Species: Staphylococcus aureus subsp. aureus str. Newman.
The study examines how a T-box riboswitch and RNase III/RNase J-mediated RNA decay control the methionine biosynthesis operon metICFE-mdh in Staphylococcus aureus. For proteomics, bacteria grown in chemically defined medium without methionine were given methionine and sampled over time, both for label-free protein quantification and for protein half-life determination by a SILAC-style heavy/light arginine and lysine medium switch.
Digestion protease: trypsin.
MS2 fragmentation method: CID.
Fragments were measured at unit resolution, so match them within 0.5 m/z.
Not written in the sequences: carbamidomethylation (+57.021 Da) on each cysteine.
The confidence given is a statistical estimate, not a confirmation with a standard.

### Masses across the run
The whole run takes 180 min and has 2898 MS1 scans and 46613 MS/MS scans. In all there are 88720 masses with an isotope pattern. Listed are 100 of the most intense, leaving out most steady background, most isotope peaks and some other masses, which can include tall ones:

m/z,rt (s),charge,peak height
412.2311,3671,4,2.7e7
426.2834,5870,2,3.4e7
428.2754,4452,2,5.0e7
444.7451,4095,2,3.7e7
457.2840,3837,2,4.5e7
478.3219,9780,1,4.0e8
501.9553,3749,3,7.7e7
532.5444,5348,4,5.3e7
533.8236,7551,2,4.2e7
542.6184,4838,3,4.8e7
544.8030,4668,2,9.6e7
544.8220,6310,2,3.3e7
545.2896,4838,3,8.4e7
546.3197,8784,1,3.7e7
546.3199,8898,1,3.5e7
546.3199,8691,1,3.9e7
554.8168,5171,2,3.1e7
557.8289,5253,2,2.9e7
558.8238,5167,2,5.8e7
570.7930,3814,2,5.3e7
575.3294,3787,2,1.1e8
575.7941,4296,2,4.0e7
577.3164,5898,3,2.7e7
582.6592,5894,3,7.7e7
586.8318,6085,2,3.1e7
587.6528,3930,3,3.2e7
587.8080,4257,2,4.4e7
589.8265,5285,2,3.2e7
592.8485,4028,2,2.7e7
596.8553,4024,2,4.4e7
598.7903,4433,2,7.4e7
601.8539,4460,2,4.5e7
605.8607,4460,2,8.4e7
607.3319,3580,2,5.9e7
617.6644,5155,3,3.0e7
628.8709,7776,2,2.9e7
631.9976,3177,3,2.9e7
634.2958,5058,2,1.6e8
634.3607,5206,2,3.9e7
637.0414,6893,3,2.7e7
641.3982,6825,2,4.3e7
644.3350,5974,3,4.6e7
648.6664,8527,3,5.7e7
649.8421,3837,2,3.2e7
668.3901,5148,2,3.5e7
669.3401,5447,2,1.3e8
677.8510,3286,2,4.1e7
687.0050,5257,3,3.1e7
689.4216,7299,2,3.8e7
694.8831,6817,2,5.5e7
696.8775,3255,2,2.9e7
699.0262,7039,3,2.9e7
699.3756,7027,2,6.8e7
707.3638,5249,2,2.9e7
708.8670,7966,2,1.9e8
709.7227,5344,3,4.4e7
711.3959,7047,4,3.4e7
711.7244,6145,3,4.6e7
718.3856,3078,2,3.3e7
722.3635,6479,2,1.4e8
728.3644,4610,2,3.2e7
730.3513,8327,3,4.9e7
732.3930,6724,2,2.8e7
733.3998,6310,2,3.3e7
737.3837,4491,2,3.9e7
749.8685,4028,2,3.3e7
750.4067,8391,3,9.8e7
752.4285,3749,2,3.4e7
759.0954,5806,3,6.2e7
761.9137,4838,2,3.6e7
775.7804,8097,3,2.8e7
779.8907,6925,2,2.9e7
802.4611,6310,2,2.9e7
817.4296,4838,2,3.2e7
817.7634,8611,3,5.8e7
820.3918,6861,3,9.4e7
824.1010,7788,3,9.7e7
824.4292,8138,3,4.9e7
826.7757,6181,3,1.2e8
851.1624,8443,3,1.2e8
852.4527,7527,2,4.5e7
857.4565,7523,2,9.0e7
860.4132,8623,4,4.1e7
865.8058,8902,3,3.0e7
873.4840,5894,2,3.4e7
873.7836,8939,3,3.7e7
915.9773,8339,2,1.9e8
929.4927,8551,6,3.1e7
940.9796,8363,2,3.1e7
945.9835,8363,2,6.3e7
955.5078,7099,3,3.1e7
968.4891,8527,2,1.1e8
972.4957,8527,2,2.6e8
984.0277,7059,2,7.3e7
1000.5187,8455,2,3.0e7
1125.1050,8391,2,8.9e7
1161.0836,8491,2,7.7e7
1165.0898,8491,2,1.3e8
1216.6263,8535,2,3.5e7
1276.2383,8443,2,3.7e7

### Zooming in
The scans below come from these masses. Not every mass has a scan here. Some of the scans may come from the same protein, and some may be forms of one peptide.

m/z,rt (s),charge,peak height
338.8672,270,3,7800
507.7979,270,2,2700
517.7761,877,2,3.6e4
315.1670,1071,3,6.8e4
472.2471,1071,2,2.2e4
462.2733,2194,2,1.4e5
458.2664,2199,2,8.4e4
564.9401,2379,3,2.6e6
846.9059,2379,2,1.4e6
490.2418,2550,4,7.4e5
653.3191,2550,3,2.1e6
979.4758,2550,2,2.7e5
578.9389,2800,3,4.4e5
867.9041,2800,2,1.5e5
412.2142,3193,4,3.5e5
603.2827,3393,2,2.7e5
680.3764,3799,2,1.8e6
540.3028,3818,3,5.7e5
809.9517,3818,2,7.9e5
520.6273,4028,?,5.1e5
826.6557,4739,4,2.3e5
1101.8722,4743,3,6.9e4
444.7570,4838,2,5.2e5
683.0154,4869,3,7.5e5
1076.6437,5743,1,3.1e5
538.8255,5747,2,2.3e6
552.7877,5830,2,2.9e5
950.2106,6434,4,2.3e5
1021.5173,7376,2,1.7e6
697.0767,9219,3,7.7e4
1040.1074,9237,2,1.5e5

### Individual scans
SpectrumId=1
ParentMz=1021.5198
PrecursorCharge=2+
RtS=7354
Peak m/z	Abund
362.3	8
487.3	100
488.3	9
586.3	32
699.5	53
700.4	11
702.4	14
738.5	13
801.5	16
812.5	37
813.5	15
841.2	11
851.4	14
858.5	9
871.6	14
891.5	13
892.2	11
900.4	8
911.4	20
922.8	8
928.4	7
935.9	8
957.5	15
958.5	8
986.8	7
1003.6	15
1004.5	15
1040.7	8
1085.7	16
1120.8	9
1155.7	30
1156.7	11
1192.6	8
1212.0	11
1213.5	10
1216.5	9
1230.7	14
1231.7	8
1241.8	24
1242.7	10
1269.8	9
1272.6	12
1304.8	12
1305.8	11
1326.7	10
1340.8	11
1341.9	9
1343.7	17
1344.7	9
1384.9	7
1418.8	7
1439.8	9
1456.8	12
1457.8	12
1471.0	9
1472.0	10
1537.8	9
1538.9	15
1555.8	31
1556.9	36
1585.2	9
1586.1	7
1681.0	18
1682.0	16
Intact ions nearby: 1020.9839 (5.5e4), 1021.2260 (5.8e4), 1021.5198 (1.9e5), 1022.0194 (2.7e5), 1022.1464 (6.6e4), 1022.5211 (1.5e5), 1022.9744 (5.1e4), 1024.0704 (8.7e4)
Sequence: DAGLTNSDIDEVILVGGSTR[Label:13C(6)15N(4)] [0.99]
From: Chaperone protein DnaK (dnaK, A6QHC3)
Peak assignments:
m/z 487.3: y5
m/z 586.3: y6 +V
m/z 699.5: y7 +L
m/z 812.5: y8 +I
m/z 1040.7: y10 +EV
m/z 1155.7: y11 +D
m/z 1471.0: y14 +SDI
m/z 900.4: y17^2 +LTN
m/z 928.4: y18^2 +G
m/z 1343.7: b13
m/z 1456.8: b14 +L
m/z 1555.8: b15 +V
m/z 1213.5: b12-NH3
m/z 1326.7: b13-NH3
m/z 1439.8: b14-NH3
m/z 1537.8: b15-H2O
m/z 488.3: y5 13C
m/z 700.4: y7 13C
m/z 813.5: y8 13C
m/z 1156.7: y11 13C
m/z 1344.7: b13 13C
m/z 1457.8: b14 13C
m/z 1472.0: y14 13C
m/z 1556.9: b15 13C

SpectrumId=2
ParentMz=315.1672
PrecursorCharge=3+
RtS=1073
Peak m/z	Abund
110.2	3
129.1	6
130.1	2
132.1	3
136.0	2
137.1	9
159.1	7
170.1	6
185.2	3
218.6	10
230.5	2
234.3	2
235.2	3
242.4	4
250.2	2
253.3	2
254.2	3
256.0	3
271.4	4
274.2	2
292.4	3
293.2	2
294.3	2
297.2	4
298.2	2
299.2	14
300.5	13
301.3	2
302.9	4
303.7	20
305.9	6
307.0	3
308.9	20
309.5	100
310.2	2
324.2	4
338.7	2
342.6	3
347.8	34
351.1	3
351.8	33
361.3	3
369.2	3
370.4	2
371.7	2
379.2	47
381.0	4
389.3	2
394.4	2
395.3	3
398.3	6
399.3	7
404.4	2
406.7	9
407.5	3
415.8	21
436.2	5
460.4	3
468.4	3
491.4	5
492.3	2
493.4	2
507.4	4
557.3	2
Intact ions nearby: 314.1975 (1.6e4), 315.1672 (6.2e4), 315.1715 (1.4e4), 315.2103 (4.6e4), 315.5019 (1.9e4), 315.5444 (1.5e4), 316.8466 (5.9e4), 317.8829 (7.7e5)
Sequence: WHLAHNR[Label:13C(6)15N(4)] [0.99]
From: Aldo/keto reductase family protein (NWMN_0672, A0A0H3K7I4)
Peak assignments:
m/z 185.2: y1 +R[Label:13C(6)15N(4)]
m/z 299.2: y2 +N
m/z 436.2: y3 +H
m/z 218.6: y3^2
m/z 507.4: y4 +A
m/z 379.2: y6^2 +HL
m/z 324.2: b2 +WH
m/z 309.5: prec-H2O^3
m/z 110.2: imm H

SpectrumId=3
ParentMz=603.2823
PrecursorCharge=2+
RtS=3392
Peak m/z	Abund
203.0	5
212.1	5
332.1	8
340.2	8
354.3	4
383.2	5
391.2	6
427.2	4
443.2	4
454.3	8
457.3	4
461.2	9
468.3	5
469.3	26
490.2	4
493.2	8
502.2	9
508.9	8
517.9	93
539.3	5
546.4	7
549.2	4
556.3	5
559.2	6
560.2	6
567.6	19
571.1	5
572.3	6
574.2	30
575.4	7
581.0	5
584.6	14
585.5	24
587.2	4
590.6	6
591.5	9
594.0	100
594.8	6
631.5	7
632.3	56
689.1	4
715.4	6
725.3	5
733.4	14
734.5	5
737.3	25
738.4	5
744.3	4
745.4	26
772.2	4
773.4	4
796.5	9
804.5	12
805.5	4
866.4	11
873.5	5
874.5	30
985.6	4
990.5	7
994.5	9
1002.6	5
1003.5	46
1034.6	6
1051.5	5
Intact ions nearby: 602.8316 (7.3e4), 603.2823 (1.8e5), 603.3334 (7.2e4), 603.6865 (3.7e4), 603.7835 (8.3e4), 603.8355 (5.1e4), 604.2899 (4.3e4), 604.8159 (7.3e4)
Sequence: AMEELYEQGK[Label:13C(6)15N(2)] [0.99]
From: Aldo/keto reductase family protein (NWMN_0672, A0A0H3K7I4)
Peak assignments:
m/z 212.1: y2 +GK[Label:13C(6)15N(2)]
m/z 340.2: y3 +Q
m/z 469.3: y4 +E
m/z 632.3: y5 +Y
m/z 745.4: y6 +L
m/z 874.5: y7 +E
m/z 1003.5: y8 +E
m/z 502.2: y8^2
m/z 203.0: b2 +AM
m/z 332.1: b3 +E
m/z 461.2: b4 +E
m/z 574.2: b5 +L
m/z 737.3: b6 +Y
m/z 866.4: b7 +E
m/z 994.5: b8 +Q
m/z 1051.5: b9 +G
m/z 985.6: y8-H2O
m/z 443.2: b4-H2O
m/z 556.3: b5-H2O
m/z 594.0: prec-H2O^2
m/z 575.4: b5 13C
m/z 738.4: b6 13C

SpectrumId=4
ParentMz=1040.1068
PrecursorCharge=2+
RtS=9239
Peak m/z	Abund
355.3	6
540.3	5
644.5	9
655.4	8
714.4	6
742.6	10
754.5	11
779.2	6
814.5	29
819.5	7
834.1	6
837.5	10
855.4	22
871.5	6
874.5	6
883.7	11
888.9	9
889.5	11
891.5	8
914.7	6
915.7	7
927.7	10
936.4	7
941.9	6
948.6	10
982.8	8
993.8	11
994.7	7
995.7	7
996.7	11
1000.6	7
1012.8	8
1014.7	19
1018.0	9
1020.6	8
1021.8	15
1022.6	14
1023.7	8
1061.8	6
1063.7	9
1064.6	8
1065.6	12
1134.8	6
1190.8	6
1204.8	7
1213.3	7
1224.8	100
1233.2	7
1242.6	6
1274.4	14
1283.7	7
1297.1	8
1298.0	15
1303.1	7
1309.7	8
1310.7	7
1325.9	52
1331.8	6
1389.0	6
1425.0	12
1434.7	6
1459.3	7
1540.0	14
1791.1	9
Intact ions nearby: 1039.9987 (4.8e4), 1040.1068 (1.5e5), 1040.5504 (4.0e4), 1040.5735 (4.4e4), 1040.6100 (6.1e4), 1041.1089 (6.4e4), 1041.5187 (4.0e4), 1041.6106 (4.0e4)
Sequence: DVVLLDVTPLSLGIEILGGR [0.99]
From: Chaperone protein DnaK (dnaK, A6QHC3)
Peak assignments:
m/z 644.5: y6
m/z 814.5: y8 +GI
m/z 927.7: y9 +L
m/z 1014.7: y10 +S
m/z 1224.8: y12 +PL
m/z 1325.9: y13 +T
m/z 1425.0: y14 +V
m/z 1540.0: y15 +D
m/z 883.7: y17^2 +LL
m/z 982.8: y19^2 +VV
m/z 540.3: b5
m/z 655.4: b6 +D
m/z 754.5: b7 +V
m/z 1065.6: b10 +TPL
m/z 1791.1: b17
m/z 996.7: y10-H2O
m/z 837.5: b8-H2O
m/z 1134.8: b11-H2O

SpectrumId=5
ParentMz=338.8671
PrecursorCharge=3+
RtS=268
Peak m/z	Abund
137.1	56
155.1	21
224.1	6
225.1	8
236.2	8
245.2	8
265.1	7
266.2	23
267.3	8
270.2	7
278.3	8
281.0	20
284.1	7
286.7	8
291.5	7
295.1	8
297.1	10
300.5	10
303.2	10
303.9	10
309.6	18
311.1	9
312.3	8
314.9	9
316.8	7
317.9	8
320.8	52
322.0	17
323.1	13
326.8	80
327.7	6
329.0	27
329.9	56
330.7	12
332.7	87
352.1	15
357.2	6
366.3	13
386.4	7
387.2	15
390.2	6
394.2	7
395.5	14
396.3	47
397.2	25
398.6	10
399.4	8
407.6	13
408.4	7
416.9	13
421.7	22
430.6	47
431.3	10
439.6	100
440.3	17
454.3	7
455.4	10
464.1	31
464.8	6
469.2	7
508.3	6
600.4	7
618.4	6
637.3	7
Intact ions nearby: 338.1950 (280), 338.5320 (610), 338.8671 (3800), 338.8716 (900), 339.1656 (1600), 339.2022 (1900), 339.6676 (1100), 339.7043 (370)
Sequence: SK[Label:13C(6)15N(2)]K[Label:13C(6)15N(2)]EELEK[Label:13C(6)15N(2)] [0.99]
From: Chaperone protein DnaK (dnaK, A6QHC3)
Peak assignments:
m/z 155.1: y1 +K[Label:13C(6)15N(2)]
m/z 284.1: y2 +E
m/z 396.3: y6^2
m/z 464.1: y7^2 +K[Label:13C(6)15N(2)]
m/z 224.1: b2 +SK[Label:13C(6)15N(2)]
m/z 245.2: b4^2 +K[Label:13C(6)15N(2)]E
m/z 618.4: b5 +E
m/z 309.6: b5^2
m/z 366.3: b6^2 +L
m/z 430.6: b7^2 +E
m/z 137.1: y1-H2O
m/z 266.2: y2-H2O

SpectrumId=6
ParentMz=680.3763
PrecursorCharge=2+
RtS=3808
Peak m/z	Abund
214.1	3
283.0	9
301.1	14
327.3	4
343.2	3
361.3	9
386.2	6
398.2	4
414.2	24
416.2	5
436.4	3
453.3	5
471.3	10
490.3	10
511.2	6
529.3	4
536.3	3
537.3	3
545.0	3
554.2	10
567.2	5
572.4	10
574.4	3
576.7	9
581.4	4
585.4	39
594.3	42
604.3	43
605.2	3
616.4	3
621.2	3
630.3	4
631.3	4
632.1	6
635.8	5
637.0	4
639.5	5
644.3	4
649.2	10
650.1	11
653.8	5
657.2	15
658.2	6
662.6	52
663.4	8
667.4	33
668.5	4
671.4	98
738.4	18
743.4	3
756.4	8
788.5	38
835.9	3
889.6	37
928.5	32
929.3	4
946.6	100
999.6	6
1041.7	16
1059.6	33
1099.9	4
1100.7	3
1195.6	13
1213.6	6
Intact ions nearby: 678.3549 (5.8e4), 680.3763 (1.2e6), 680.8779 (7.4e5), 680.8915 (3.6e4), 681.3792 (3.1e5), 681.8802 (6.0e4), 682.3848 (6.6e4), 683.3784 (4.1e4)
Sequence: ATQLGTIANETIK [0.99]
From: Uncharacterized protein (NWMN_1645, A0A0H3K8U0)
Peak assignments:
m/z 361.3: y3 +TIK
m/z 490.3: y4 +E
m/z 604.3: y5 +N
m/z 788.5: y7 +IA
m/z 889.6: y8 +T
m/z 946.6: y9 +G
m/z 1059.6: y10 +L
m/z 594.3: y11^2 +Q
m/z 301.1: b3 +ATQ
m/z 414.2: b4 +L
m/z 471.3: b5 +G
m/z 572.4: b6 +T
m/z 756.4: b8 +IA
m/z 999.6: b10 +NE
m/z 1213.6: b12 +TI
m/z 1041.7: y10-H2O
m/z 585.4: y11-H2O^2
m/z 283.0: b3-H2O
m/z 453.3: b5-H2O
m/z 554.2: b6-H2O
m/z 667.4: b7-H2O
m/z 738.4: b8-H2O
m/z 1195.6: b12-H2O
m/z 671.4: prec-H2O^2
m/z 605.2: y5 13C

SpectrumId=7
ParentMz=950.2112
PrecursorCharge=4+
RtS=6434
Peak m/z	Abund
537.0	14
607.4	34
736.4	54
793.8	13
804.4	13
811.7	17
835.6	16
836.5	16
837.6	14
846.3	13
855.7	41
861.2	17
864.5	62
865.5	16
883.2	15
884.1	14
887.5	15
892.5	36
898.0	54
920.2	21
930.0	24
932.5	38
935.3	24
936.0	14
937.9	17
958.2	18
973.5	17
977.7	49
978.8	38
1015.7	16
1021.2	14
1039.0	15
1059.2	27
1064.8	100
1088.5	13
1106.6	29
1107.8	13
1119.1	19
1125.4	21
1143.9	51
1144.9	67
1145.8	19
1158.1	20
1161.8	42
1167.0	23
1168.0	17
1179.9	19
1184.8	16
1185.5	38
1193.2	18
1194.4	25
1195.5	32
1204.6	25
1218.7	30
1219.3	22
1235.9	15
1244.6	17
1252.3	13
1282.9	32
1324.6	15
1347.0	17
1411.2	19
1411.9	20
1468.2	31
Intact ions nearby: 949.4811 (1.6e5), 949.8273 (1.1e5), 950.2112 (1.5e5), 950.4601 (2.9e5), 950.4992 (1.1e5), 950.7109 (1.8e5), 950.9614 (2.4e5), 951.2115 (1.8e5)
Sequence: LMAQSSIK[Label:13C(6)15N(2)]PMVNQIEVHPYFNQQELQEFCDR[Label:13C(6)15N(4)] [0.99]
From: Aldo/keto reductase family protein (NWMN_0672, A0A0H3K7I4)
Peak assignments:
m/z 607.4: y4
m/z 736.4: y5 +E
m/z 864.5: y6 +Q
m/z 977.7: y7 +L
m/z 1106.6: y8 +E
m/z 1125.4: y17^2
m/z 1119.1: y27^3
m/z 1185.5: y29^3 +AQ
m/z 958.2: b17^2
m/z 1218.7: b21^2
m/z 1282.9: b22^2 +Q
m/z 855.7: b22^3
m/z 1347.0: b23^2 +Q
m/z 1411.2: b24^2 +E
m/z 1468.2: b25^2 +L
m/z 1064.8: b27^3 +QE
m/z 1088.5: b19^2 or y8-H2O
m/z 1161.8: b20^2 or y28^3
m/z 865.5: y6 13C
m/z 978.8: y7 13C

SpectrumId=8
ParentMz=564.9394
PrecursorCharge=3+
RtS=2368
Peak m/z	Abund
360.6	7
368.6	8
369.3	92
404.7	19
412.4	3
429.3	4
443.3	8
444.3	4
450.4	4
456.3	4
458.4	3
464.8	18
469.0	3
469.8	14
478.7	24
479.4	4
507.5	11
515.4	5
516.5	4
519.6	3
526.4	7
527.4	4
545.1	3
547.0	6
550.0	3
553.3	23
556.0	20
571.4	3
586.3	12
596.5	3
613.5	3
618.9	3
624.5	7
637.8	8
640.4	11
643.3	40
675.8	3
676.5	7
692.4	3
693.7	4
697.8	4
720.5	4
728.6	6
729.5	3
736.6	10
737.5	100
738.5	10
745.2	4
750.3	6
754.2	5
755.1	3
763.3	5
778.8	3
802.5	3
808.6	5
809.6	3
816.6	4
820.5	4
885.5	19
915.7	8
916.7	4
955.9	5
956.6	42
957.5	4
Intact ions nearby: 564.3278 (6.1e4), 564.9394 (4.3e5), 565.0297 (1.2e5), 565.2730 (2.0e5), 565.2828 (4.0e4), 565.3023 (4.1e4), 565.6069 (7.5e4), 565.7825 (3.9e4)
Sequence: GK[Label:13C(6)15N(2)]FDDEGGAAPNNNLR[Label:13C(6)15N(4)] [0.99]
From: Uncharacterized protein (NWMN_1645, A0A0H3K8U0)
Peak assignments:
m/z 412.4: y3 +NLR[Label:13C(6)15N(4)]
m/z 526.4: y4 +N
m/z 640.4: y5 +N
m/z 737.5: y6 +P
m/z 369.3: y6^2
m/z 404.7: y7^2 +A
m/z 456.3: b4
m/z 571.4: b5 +D
m/z 885.5: b9
m/z 443.3: b9^2
m/z 956.6: b10 +A
m/z 478.7: b10^2
m/z 469.8: b10-H2O^2
m/z 738.5: y6 13C
m/z 957.5: b10 13C

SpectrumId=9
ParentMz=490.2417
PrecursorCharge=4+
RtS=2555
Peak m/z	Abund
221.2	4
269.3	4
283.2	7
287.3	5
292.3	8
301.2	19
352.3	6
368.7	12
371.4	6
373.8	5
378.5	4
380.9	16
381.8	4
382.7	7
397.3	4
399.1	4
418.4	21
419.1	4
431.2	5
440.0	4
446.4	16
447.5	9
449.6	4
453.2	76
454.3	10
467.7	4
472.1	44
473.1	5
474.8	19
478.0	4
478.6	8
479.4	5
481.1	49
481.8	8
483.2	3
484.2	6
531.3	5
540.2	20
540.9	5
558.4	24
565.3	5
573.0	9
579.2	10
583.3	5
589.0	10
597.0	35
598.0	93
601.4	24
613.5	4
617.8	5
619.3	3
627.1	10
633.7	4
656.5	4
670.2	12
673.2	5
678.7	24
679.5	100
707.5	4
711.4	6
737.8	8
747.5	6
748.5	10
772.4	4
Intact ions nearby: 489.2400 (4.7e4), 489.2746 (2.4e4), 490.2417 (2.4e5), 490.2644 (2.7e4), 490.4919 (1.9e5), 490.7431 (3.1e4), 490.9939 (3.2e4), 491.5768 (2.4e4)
Sequence: SK[Label:13C(6)15N(2)]FTEYDNK[Label:13C(6)15N(2)]TDESIEK[Label:13C(6)15N(2)] [0.99]
From: Uncharacterized protein (NWMN_1645, A0A0H3K8U0)
Peak assignments:
m/z 397.3: y3 +IEK[Label:13C(6)15N(2)]
m/z 484.2: y4 +S
m/z 540.2: y9^2
m/z 598.0: y10^2 +D
m/z 679.5: y11^2 +Y
m/z 453.2: y11^3
m/z 579.2: y14^3 +FTE
m/z 472.1: b4
m/z 601.4: b5 +E
m/z 301.2: b5^2
m/z 737.8: b12^2
m/z 589.0: y10-H2O^2
m/z 583.3: b5-H2O
m/z 473.1: b4 13C

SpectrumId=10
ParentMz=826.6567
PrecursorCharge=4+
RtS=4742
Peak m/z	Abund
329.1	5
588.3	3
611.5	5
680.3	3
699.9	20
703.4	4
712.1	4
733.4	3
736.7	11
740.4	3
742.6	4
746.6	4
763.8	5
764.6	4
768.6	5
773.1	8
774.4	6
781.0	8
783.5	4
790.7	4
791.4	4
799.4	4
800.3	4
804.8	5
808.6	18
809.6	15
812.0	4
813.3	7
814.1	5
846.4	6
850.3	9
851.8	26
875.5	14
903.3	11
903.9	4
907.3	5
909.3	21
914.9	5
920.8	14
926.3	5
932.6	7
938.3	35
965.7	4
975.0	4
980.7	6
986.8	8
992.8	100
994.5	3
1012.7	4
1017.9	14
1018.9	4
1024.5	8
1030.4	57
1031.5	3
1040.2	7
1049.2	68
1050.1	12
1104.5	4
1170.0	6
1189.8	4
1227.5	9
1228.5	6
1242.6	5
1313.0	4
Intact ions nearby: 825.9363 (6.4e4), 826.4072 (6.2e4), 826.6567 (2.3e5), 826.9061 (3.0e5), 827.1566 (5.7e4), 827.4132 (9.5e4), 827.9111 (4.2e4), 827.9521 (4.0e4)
Sequence: SQIYSTAVDNQPSVDVHVLQGER[Label:13C(6)15N(4)]PM[Oxidation]AADNK[Label:13C(6)15N(2)] [0.98]
From: Chaperone protein DnaK (dnaK, A6QHC3)
Peak assignments:
m/z 1049.2: y19^2
m/z 699.9: y19^3
m/z 1170.0: y21^2 +NQ
m/z 1227.5: y22^2 +D
m/z 851.8: y23^3 +V
m/z 875.5: y24^3 +A
m/z 909.3: y25^3 +T
m/z 938.3: y26^3 +S
m/z 992.8: y27^3 +Y
m/z 1030.4: y28^3 +I
m/z 329.1: b3 +SQI
m/z 680.3: b6 +YST
m/z 903.3: y25-H2O^3
m/z 733.4: b7-H2O
m/z 850.3: y15^2 or b8
m/z 986.8: y27-H2O^3 or y27-NH3^3
m/z 1024.5: y28-H2O^3 or y28-NH3^3

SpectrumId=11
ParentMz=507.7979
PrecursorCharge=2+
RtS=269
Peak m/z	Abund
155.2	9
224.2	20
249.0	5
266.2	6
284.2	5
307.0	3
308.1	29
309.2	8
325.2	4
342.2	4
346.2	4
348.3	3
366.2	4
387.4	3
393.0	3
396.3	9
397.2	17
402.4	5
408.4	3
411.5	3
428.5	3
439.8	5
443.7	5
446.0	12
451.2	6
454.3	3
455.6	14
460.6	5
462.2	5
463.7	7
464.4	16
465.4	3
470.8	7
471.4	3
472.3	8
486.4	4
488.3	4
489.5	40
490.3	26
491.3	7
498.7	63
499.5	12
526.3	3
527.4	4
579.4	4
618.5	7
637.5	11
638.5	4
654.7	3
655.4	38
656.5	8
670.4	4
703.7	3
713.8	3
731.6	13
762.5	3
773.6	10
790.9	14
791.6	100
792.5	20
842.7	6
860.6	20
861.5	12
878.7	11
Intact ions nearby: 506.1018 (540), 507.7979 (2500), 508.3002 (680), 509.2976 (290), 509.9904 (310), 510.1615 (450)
Same neutral mass as scan 5, at another charge and at about the same time. The peaks in common include scan 5's b2, b5, y1, y2, y6^2 and y7^2.
Sequence: SK[Label:13C(6)15N(2)]K[Label:13C(6)15N(2)]EELEK[Label:13C(6)15N(2)] [0.99]
From: Chaperone protein DnaK (dnaK, A6QHC3)
Peak assignments:
m/z 155.2: y1 +K[Label:13C(6)15N(2)]
m/z 284.2: y2 +E
m/z 397.2: y3 +L
m/z 526.3: y4 +E
m/z 655.4: y5 +E
m/z 791.6: y6 +K[Label:13C(6)15N(2)]
m/z 396.3: y6^2
m/z 464.4: y7^2 +K[Label:13C(6)15N(2)]
m/z 224.2: b2 +SK[Label:13C(6)15N(2)]
m/z 489.5: b4 +K[Label:13C(6)15N(2)]E
m/z 618.5: b5 +E
m/z 731.6: b6 +L
m/z 860.6: b7 +E
m/z 266.2: y2-H2O
m/z 637.5: y5-H2O
m/z 773.6: y6-H2O
m/z 455.6: y7-H2O^2
m/z 471.4: b4-H2O
m/z 472.3: b4-NH3
m/z 842.7: b7-H2O
m/z 498.7: prec-H2O^2
m/z 656.5: y5 13C
m/z 792.5: y6 13C
m/z 861.5: b7 13C

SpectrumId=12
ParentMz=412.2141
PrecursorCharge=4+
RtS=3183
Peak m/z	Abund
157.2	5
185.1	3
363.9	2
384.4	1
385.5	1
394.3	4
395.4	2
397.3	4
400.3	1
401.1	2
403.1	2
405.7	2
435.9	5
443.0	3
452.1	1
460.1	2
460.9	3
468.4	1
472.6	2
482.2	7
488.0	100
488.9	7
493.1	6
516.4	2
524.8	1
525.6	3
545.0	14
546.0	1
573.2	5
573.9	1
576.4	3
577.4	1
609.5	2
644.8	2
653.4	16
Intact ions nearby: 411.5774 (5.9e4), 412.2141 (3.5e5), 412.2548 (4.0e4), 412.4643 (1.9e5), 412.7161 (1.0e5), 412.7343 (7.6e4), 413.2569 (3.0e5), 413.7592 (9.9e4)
Sequence: AIGVCNFNVHHLEK[Label:13C(6)15N(2)] [0.50]; alternatively AIGVCNFNVHHIEK[Label:13C(6)15N(2)] [0.50]
From: Aldo/keto reductase family protein (NWMN_0672, A0A0H3K7I4)
Peak assignments (best match):
m/z 397.3: y3 +LEK[Label:13C(6)15N(2)]
m/z 443.0: y7^2
m/z 573.2: y9^2 +NF
m/z 185.1: b2 +AI
m/z 157.2: a2
m/z 488.0: y12^3 or b9^2
m/z 653.4: y10^2 or y5-H2O

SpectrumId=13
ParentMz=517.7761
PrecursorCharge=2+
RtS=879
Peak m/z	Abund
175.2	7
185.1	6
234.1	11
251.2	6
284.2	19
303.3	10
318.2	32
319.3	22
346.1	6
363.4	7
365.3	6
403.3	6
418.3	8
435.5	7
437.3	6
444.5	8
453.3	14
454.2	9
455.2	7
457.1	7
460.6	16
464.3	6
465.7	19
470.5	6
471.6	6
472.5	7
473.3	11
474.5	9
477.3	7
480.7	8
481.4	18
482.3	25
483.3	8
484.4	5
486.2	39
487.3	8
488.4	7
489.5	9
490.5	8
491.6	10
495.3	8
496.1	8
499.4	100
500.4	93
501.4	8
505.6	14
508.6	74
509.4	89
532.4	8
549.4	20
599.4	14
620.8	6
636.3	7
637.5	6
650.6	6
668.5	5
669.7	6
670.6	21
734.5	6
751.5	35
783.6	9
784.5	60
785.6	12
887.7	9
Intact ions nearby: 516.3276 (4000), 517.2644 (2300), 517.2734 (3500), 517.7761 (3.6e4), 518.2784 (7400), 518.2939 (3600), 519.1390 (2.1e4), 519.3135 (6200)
Sequence: NK[Label:13C(6)15N(2)]NALSDK[Label:13C(6)15N(2)]E [0.99]
From: Uncharacterized protein (NWMN_1645, A0A0H3K8U0)
Peak assignments:
m/z 284.2: y2 +K[Label:13C(6)15N(2)]E
m/z 486.2: y4 +SD
m/z 599.4: y5 +L
m/z 670.6: y6 +A
m/z 784.5: y7 +N
m/z 251.2: b2 +NK[Label:13C(6)15N(2)]
m/z 365.3: b3 +N
m/z 549.4: b5 +AL
m/z 636.3: b6 +S
m/z 751.5: b7 +D
m/z 887.7: b8 +K[Label:13C(6)15N(2)]
m/z 418.3: b4-H2O
m/z 532.4: b5-NH3
m/z 734.5: b7-NH3
m/z 508.6: prec-H2O^2
m/z 487.3: y4 13C
m/z 785.6: y7 13C

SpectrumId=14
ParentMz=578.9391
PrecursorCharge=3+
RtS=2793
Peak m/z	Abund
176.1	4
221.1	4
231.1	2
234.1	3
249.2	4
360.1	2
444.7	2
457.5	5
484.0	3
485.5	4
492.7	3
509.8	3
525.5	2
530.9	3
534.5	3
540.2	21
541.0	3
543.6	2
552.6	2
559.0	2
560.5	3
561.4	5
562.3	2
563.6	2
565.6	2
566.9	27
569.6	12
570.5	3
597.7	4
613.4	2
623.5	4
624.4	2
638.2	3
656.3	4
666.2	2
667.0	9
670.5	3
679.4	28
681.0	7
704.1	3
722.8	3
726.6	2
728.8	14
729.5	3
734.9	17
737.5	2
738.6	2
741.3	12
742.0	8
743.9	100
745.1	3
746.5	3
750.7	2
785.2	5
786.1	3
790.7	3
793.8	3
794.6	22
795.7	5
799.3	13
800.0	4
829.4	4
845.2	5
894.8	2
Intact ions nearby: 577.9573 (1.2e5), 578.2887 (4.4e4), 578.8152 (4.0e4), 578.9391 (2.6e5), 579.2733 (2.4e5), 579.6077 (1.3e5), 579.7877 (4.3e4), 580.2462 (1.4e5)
Against scan 9, the neutral mass is about 223.14 Da lighter. Shared peaks include scan 9's y9^2 and y11^2. Moved by the same mass: scan 9's b4 to 249.2 (b2 here).
Sequence: FTEYDNK[Label:13C(6)15N(2)]TDESIEK[Label:13C(6)15N(2)] [0.99]
From: Uncharacterized protein (NWMN_1645, A0A0H3K8U0)
Peak assignments:
m/z 613.4: y5
m/z 829.4: y7 +TD
m/z 540.2: y9^2 +NK[Label:13C(6)15N(2)]
m/z 679.4: y11^2 +YD
m/z 743.9: y12^2 +E
m/z 794.6: y13^2 +T
m/z 249.2: b2 +FT
m/z 656.3: b5 +EYD
m/z 734.9: y12-H2O^2

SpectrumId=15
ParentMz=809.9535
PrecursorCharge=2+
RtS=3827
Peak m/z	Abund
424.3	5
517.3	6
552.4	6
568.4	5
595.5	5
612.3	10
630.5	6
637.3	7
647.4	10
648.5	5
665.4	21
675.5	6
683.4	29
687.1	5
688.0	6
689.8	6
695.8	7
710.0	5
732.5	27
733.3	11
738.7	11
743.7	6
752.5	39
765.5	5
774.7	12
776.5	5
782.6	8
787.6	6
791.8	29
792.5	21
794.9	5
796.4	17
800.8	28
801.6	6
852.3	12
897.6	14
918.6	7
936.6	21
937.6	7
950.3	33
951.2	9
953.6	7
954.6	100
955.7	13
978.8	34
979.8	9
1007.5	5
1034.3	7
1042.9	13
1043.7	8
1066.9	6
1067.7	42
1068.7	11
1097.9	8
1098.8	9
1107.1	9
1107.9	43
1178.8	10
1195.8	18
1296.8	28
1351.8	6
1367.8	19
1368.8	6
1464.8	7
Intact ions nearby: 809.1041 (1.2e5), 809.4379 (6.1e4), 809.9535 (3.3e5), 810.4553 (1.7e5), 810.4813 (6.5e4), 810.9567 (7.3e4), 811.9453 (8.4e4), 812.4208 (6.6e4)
Sequence: DK[Label:13C(6)15N(2)]ATQLGTIANETIK[Label:13C(6)15N(2)] [0.99]
From: Uncharacterized protein (NWMN_1645, A0A0H3K8U0)
Peak assignments:
m/z 612.3: y5
m/z 683.4: y6 +A
m/z 796.4: y7 +I
m/z 897.6: y8 +T
m/z 954.6: y9 +G
m/z 1067.7: y10 +L
m/z 1195.8: y11 +Q
m/z 1296.8: y12 +T
m/z 1367.8: y13 +A
m/z 752.5: y14^2 +K[Label:13C(6)15N(2)]
m/z 424.3: b4
m/z 552.4: b5 +Q
m/z 665.4: b6 +L
m/z 936.6: b9 +GTI
m/z 1007.5: b10 +A
m/z 1351.8: b13 +NET
m/z 1464.8: b14 +I
m/z 647.4: b6-H2O
m/z 918.6: b9-H2O
m/z 800.8: prec-H2O^2
m/z 955.7: y9 13C
m/z 1068.7: y10 13C
m/z 1368.8: y13 13C

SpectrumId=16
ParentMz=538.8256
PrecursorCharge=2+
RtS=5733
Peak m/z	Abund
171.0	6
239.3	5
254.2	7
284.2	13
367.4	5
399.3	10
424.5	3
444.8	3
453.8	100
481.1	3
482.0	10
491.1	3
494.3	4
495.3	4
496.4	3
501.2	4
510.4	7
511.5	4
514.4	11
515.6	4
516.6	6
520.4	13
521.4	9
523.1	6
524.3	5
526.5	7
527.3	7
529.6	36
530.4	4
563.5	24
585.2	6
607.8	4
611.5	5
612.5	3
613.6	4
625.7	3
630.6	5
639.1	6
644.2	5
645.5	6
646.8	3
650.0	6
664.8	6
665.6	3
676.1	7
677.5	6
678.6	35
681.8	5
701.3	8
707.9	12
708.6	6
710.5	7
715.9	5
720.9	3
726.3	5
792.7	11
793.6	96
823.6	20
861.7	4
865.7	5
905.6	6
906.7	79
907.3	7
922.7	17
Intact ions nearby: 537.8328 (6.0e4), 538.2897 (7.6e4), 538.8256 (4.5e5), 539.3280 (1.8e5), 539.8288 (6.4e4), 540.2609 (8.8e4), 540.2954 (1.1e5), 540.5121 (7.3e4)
Sequence: GLLDDPVIVK[Label:13C(6)15N(2)] [0.99]
From: Aldo/keto reductase family protein (NWMN_0672, A0A0H3K7I4)
Peak assignments:
m/z 367.4: y3 +IVK[Label:13C(6)15N(2)]
m/z 563.5: y5 +PV
m/z 678.6: y6 +D
m/z 793.6: y7 +D
m/z 906.7: y8 +L
m/z 453.8: y8^2
m/z 284.2: b3 +GLL
m/z 399.3: b4 +D
m/z 514.4: b5 +D
m/z 611.5: b6 +P
m/z 710.5: b7 +V
m/z 823.6: b8 +I
m/z 922.7: b9 +V
m/z 529.6: prec-H2O^2
m/z 515.6: b5 13C

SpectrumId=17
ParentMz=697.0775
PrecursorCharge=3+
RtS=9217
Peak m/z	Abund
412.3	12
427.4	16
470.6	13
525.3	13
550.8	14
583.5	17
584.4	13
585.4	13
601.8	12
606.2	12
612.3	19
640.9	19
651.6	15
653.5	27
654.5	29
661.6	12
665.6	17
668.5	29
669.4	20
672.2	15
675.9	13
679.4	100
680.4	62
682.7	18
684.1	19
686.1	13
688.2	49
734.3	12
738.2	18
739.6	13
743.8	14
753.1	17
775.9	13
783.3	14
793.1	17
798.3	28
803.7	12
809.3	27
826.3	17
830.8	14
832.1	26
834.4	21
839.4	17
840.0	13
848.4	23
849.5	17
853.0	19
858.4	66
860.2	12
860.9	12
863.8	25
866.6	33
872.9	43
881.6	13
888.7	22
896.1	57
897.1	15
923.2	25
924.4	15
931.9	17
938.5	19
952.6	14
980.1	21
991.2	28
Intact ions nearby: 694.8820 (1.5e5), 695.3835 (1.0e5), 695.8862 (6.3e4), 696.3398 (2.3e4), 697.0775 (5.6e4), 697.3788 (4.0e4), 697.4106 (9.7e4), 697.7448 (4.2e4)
Sequence: DVVLLDVTPLSLGIEILGGR[Label:13C(6)15N(4)] [0.55]
From: Chaperone protein DnaK (dnaK, A6QHC3), if the peptide is right
Peak assignments:
m/z 412.3: y4
m/z 525.3: y5 +I
m/z 654.5: y6 +E
m/z 668.5: y13^2
m/z 832.1: y16^2 +LDV
m/z 888.7: y17^2 +L
m/z 427.4: b4
m/z 952.6: b9
m/z 896.1: b17^2

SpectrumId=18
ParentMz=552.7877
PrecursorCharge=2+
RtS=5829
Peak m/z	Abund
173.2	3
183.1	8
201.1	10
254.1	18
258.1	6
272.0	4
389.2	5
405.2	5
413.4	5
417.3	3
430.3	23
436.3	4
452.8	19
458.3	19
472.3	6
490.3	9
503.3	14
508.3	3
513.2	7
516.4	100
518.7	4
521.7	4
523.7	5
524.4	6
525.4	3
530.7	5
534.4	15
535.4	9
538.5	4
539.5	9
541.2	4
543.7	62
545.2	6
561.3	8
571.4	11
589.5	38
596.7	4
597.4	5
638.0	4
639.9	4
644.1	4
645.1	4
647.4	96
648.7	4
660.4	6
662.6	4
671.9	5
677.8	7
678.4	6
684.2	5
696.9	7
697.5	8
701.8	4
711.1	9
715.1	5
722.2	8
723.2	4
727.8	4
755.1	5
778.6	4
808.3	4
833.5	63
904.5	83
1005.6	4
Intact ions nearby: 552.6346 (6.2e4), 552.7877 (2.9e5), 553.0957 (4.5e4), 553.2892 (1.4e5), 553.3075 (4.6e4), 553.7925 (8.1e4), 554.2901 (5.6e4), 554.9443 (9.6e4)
Sequence: VTAWMPLMR [0.99]
From: Aldo/keto reductase family protein (NWMN_0672, A0A0H3K7I4)
Peak assignments:
m/z 516.4: y4
m/z 647.4: y5 +M
m/z 833.5: y6 +W
m/z 417.3: y6^2
m/z 904.5: y7 +A
m/z 452.8: y7^2
m/z 1005.6: y8 +T
m/z 503.3: y8^2
m/z 201.1: b2 +VT
m/z 458.3: b4 +AW
m/z 589.5: b5 +M
m/z 254.1: b3-H2O
m/z 571.4: b5-H2O
m/z 173.2: a2
m/z 430.3: a4
m/z 561.3: a5
m/z 543.7: prec-H2O^2

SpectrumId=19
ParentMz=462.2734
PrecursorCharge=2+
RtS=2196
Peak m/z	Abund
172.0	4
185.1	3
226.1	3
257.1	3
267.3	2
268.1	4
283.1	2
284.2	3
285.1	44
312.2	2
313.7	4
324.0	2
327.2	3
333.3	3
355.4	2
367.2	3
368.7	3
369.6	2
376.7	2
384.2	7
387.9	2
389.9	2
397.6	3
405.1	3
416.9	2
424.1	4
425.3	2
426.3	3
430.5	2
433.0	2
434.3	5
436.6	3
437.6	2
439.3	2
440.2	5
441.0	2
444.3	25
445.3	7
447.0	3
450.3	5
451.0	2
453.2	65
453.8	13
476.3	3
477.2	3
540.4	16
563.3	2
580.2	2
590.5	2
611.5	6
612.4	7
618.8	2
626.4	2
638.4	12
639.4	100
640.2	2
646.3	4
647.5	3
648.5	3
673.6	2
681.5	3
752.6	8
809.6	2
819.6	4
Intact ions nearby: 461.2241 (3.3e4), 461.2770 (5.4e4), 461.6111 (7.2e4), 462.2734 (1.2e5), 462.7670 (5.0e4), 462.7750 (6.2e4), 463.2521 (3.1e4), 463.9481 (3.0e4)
Sequence: NGIVNVTAK[Label:13C(6)15N(2)] [0.99]
From: Chaperone protein DnaK (dnaK, A6QHC3)
Peak assignments:
m/z 327.2: y3 +TAK[Label:13C(6)15N(2)]
m/z 426.3: y4 +V
m/z 540.4: y5 +N
m/z 639.4: y6 +V
m/z 809.6: y8 +GI
m/z 172.0: b2 +NG
m/z 285.1: b3 +I
m/z 384.2: b4 +V
m/z 268.1: b3-NH3
m/z 367.2: b4-NH3
m/z 257.1: a3
m/z 453.2: prec-H2O^2

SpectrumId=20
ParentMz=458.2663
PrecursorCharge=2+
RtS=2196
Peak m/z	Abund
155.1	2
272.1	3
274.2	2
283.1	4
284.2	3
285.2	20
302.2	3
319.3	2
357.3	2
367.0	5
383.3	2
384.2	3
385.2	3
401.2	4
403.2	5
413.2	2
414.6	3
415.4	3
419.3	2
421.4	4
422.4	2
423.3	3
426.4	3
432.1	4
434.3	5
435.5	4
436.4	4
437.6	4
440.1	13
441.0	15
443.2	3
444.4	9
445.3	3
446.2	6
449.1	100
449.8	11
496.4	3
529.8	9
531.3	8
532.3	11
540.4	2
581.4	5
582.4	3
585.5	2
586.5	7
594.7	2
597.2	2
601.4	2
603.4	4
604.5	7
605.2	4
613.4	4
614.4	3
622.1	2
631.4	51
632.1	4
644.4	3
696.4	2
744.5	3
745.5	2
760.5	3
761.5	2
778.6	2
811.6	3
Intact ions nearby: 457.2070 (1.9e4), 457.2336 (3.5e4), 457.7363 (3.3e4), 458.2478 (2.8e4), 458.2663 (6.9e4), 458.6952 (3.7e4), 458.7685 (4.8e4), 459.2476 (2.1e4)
Against scan 19, the neutral mass is about 8.01 Da lighter. Recurring here: scan 19's b3 and b4. Moved by the same mass: that scan's y3 to 319.3, y5 to 532.3, y6 to 631.4.
Sequence: NGIVNVTAK [0.98]
From: Chaperone protein DnaK (dnaK, A6QHC3)
Peak assignments:
m/z 319.3: y3 +TAK
m/z 532.3: y5 +NV
m/z 631.4: y6 +V
m/z 744.5: y7 +I
m/z 285.2: b3 +NGI
m/z 384.2: b4 +V
m/z 302.2: y3-NH3
m/z 613.4: y6-H2O
m/z 155.1: b2-NH3
m/z 449.1: prec-H2O^2
m/z 745.5: y7 13C

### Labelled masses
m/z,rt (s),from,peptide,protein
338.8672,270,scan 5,SK[Label:13C(6)15N(2)]K[Label:13C(6)15N(2)]EELEK[Label:13C(6)15N(2)],dnaK
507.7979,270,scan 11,SK[Label:13C(6)15N(2)]K[Label:13C(6)15N(2)]EELEK[Label:13C(6)15N(2)],dnaK
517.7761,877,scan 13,NK[Label:13C(6)15N(2)]NALSDK[Label:13C(6)15N(2)]E,Uncharacterized protein (A0A0H3K8U0)
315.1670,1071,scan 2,WHLAHNR[Label:13C(6)15N(4)],Aldo/keto reductase family protein (A0A0H3K7I4)
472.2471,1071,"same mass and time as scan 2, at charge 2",WHLAHNR[Label:13C(6)15N(4)],Aldo/keto reductase family protein (A0A0H3K7I4)
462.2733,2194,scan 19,NGIVNVTAK[Label:13C(6)15N(2)],dnaK
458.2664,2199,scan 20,NGIVNVTAK,dnaK
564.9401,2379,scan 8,GK[Label:13C(6)15N(2)]FDDEGGAAPNNNLR[Label:13C(6)15N(4)],Uncharacterized protein (A0A0H3K8U0)
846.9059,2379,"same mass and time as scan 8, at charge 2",GK[Label:13C(6)15N(2)]FDDEGGAAPNNNLR[Label:13C(6)15N(4)],Uncharacterized protein (A0A0H3K8U0)
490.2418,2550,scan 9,SK[Label:13C(6)15N(2)]FTEYDNK[Label:13C(6)15N(2)]TDESIEK[Label:13C(6)15N(2)],Uncharacterized protein (A0A0H3K8U0)
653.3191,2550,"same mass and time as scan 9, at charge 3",SK[Label:13C(6)15N(2)]FTEYDNK[Label:13C(6)15N(2)]TDESIEK[Label:13C(6)15N(2)],Uncharacterized protein (A0A0H3K8U0)
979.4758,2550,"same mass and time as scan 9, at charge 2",SK[Label:13C(6)15N(2)]FTEYDNK[Label:13C(6)15N(2)]TDESIEK[Label:13C(6)15N(2)],Uncharacterized protein (A0A0H3K8U0)
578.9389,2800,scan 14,FTEYDNK[Label:13C(6)15N(2)]TDESIEK[Label:13C(6)15N(2)],Uncharacterized protein (A0A0H3K8U0)
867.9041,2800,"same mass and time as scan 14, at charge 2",FTEYDNK[Label:13C(6)15N(2)]TDESIEK[Label:13C(6)15N(2)],Uncharacterized protein (A0A0H3K8U0)
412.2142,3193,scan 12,AIGVCNFNVHHLEK[Label:13C(6)15N(2)] (I or L uncertain),Aldo/keto reductase family protein (A0A0H3K7I4)
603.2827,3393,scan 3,AMEELYEQGK[Label:13C(6)15N(2)],Aldo/keto reductase family protein (A0A0H3K7I4)
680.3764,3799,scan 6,ATQLGTIANETIK,Uncharacterized protein (A0A0H3K8U0)
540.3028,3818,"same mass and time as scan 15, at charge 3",DK[Label:13C(6)15N(2)]ATQLGTIANETIK[Label:13C(6)15N(2)],Uncharacterized protein (A0A0H3K8U0)
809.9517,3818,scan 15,DK[Label:13C(6)15N(2)]ATQLGTIANETIK[Label:13C(6)15N(2)],Uncharacterized protein (A0A0H3K8U0)
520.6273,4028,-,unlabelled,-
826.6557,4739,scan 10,SQIYSTAVDNQPSVDVHVLQGER[Label:13C(6)15N(4)]PM[Oxidation]AADNK[Label:13C(6)15N(2)],dnaK
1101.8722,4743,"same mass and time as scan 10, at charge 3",SQIYSTAVDNQPSVDVHVLQGER[Label:13C(6)15N(4)]PM[Oxidation]AADNK[Label:13C(6)15N(2)],dnaK
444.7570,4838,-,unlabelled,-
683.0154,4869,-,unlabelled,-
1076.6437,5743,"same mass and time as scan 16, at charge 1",GLLDDPVIVK[Label:13C(6)15N(2)],Aldo/keto reductase family protein (A0A0H3K7I4)
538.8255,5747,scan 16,GLLDDPVIVK[Label:13C(6)15N(2)],Aldo/keto reductase family protein (A0A0H3K7I4)
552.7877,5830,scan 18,VTAWMPLMR,Aldo/keto reductase family protein (A0A0H3K7I4)
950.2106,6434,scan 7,LMAQSSIK[Label:13C(6)15N(2)]PMVNQIEVHPYFNQQELQEFCDR[Label:13C(6)15N(4)],Aldo/keto reductase family protein (A0A0H3K7I4)
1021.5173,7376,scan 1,DAGLTNSDIDEVILVGGSTR[Label:13C(6)15N(4)],dnaK
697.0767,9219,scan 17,DVVLLDVTPLSLGIEILGGR[Label:13C(6)15N(4)] (uncertain),"dnaK, if the peptide is right"
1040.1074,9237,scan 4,DVVLLDVTPLSLGIEILGGR,dnaK

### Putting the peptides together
- Scans 1, 4, 5, 10, 11, 19 and 20: 5 peptides of Chaperone protein DnaK (dnaK, A6QHC3). These scans cover residues 296-315, 358-377, 393-422, 451-459 and 556-563 of its 610 residues. Scan 17 may belong here too.
- Scans 2, 3, 7, 12, 16 and 18: 6 peptides of Aldo/keto reductase family protein (NWMN_0672, A0A0H3K7I4). These scans cover residues 123-132, 135-179, 184-192, 195-204 and 220-226 of its 279 residues.
- Scans 6, 8, 9, 13, 14 and 15: 6 peptides of Uncharacterized protein (NWMN_1645, A0A0H3K8U0). These scans cover residues 51-65, 91-122 and 132-140 of its 140 residues.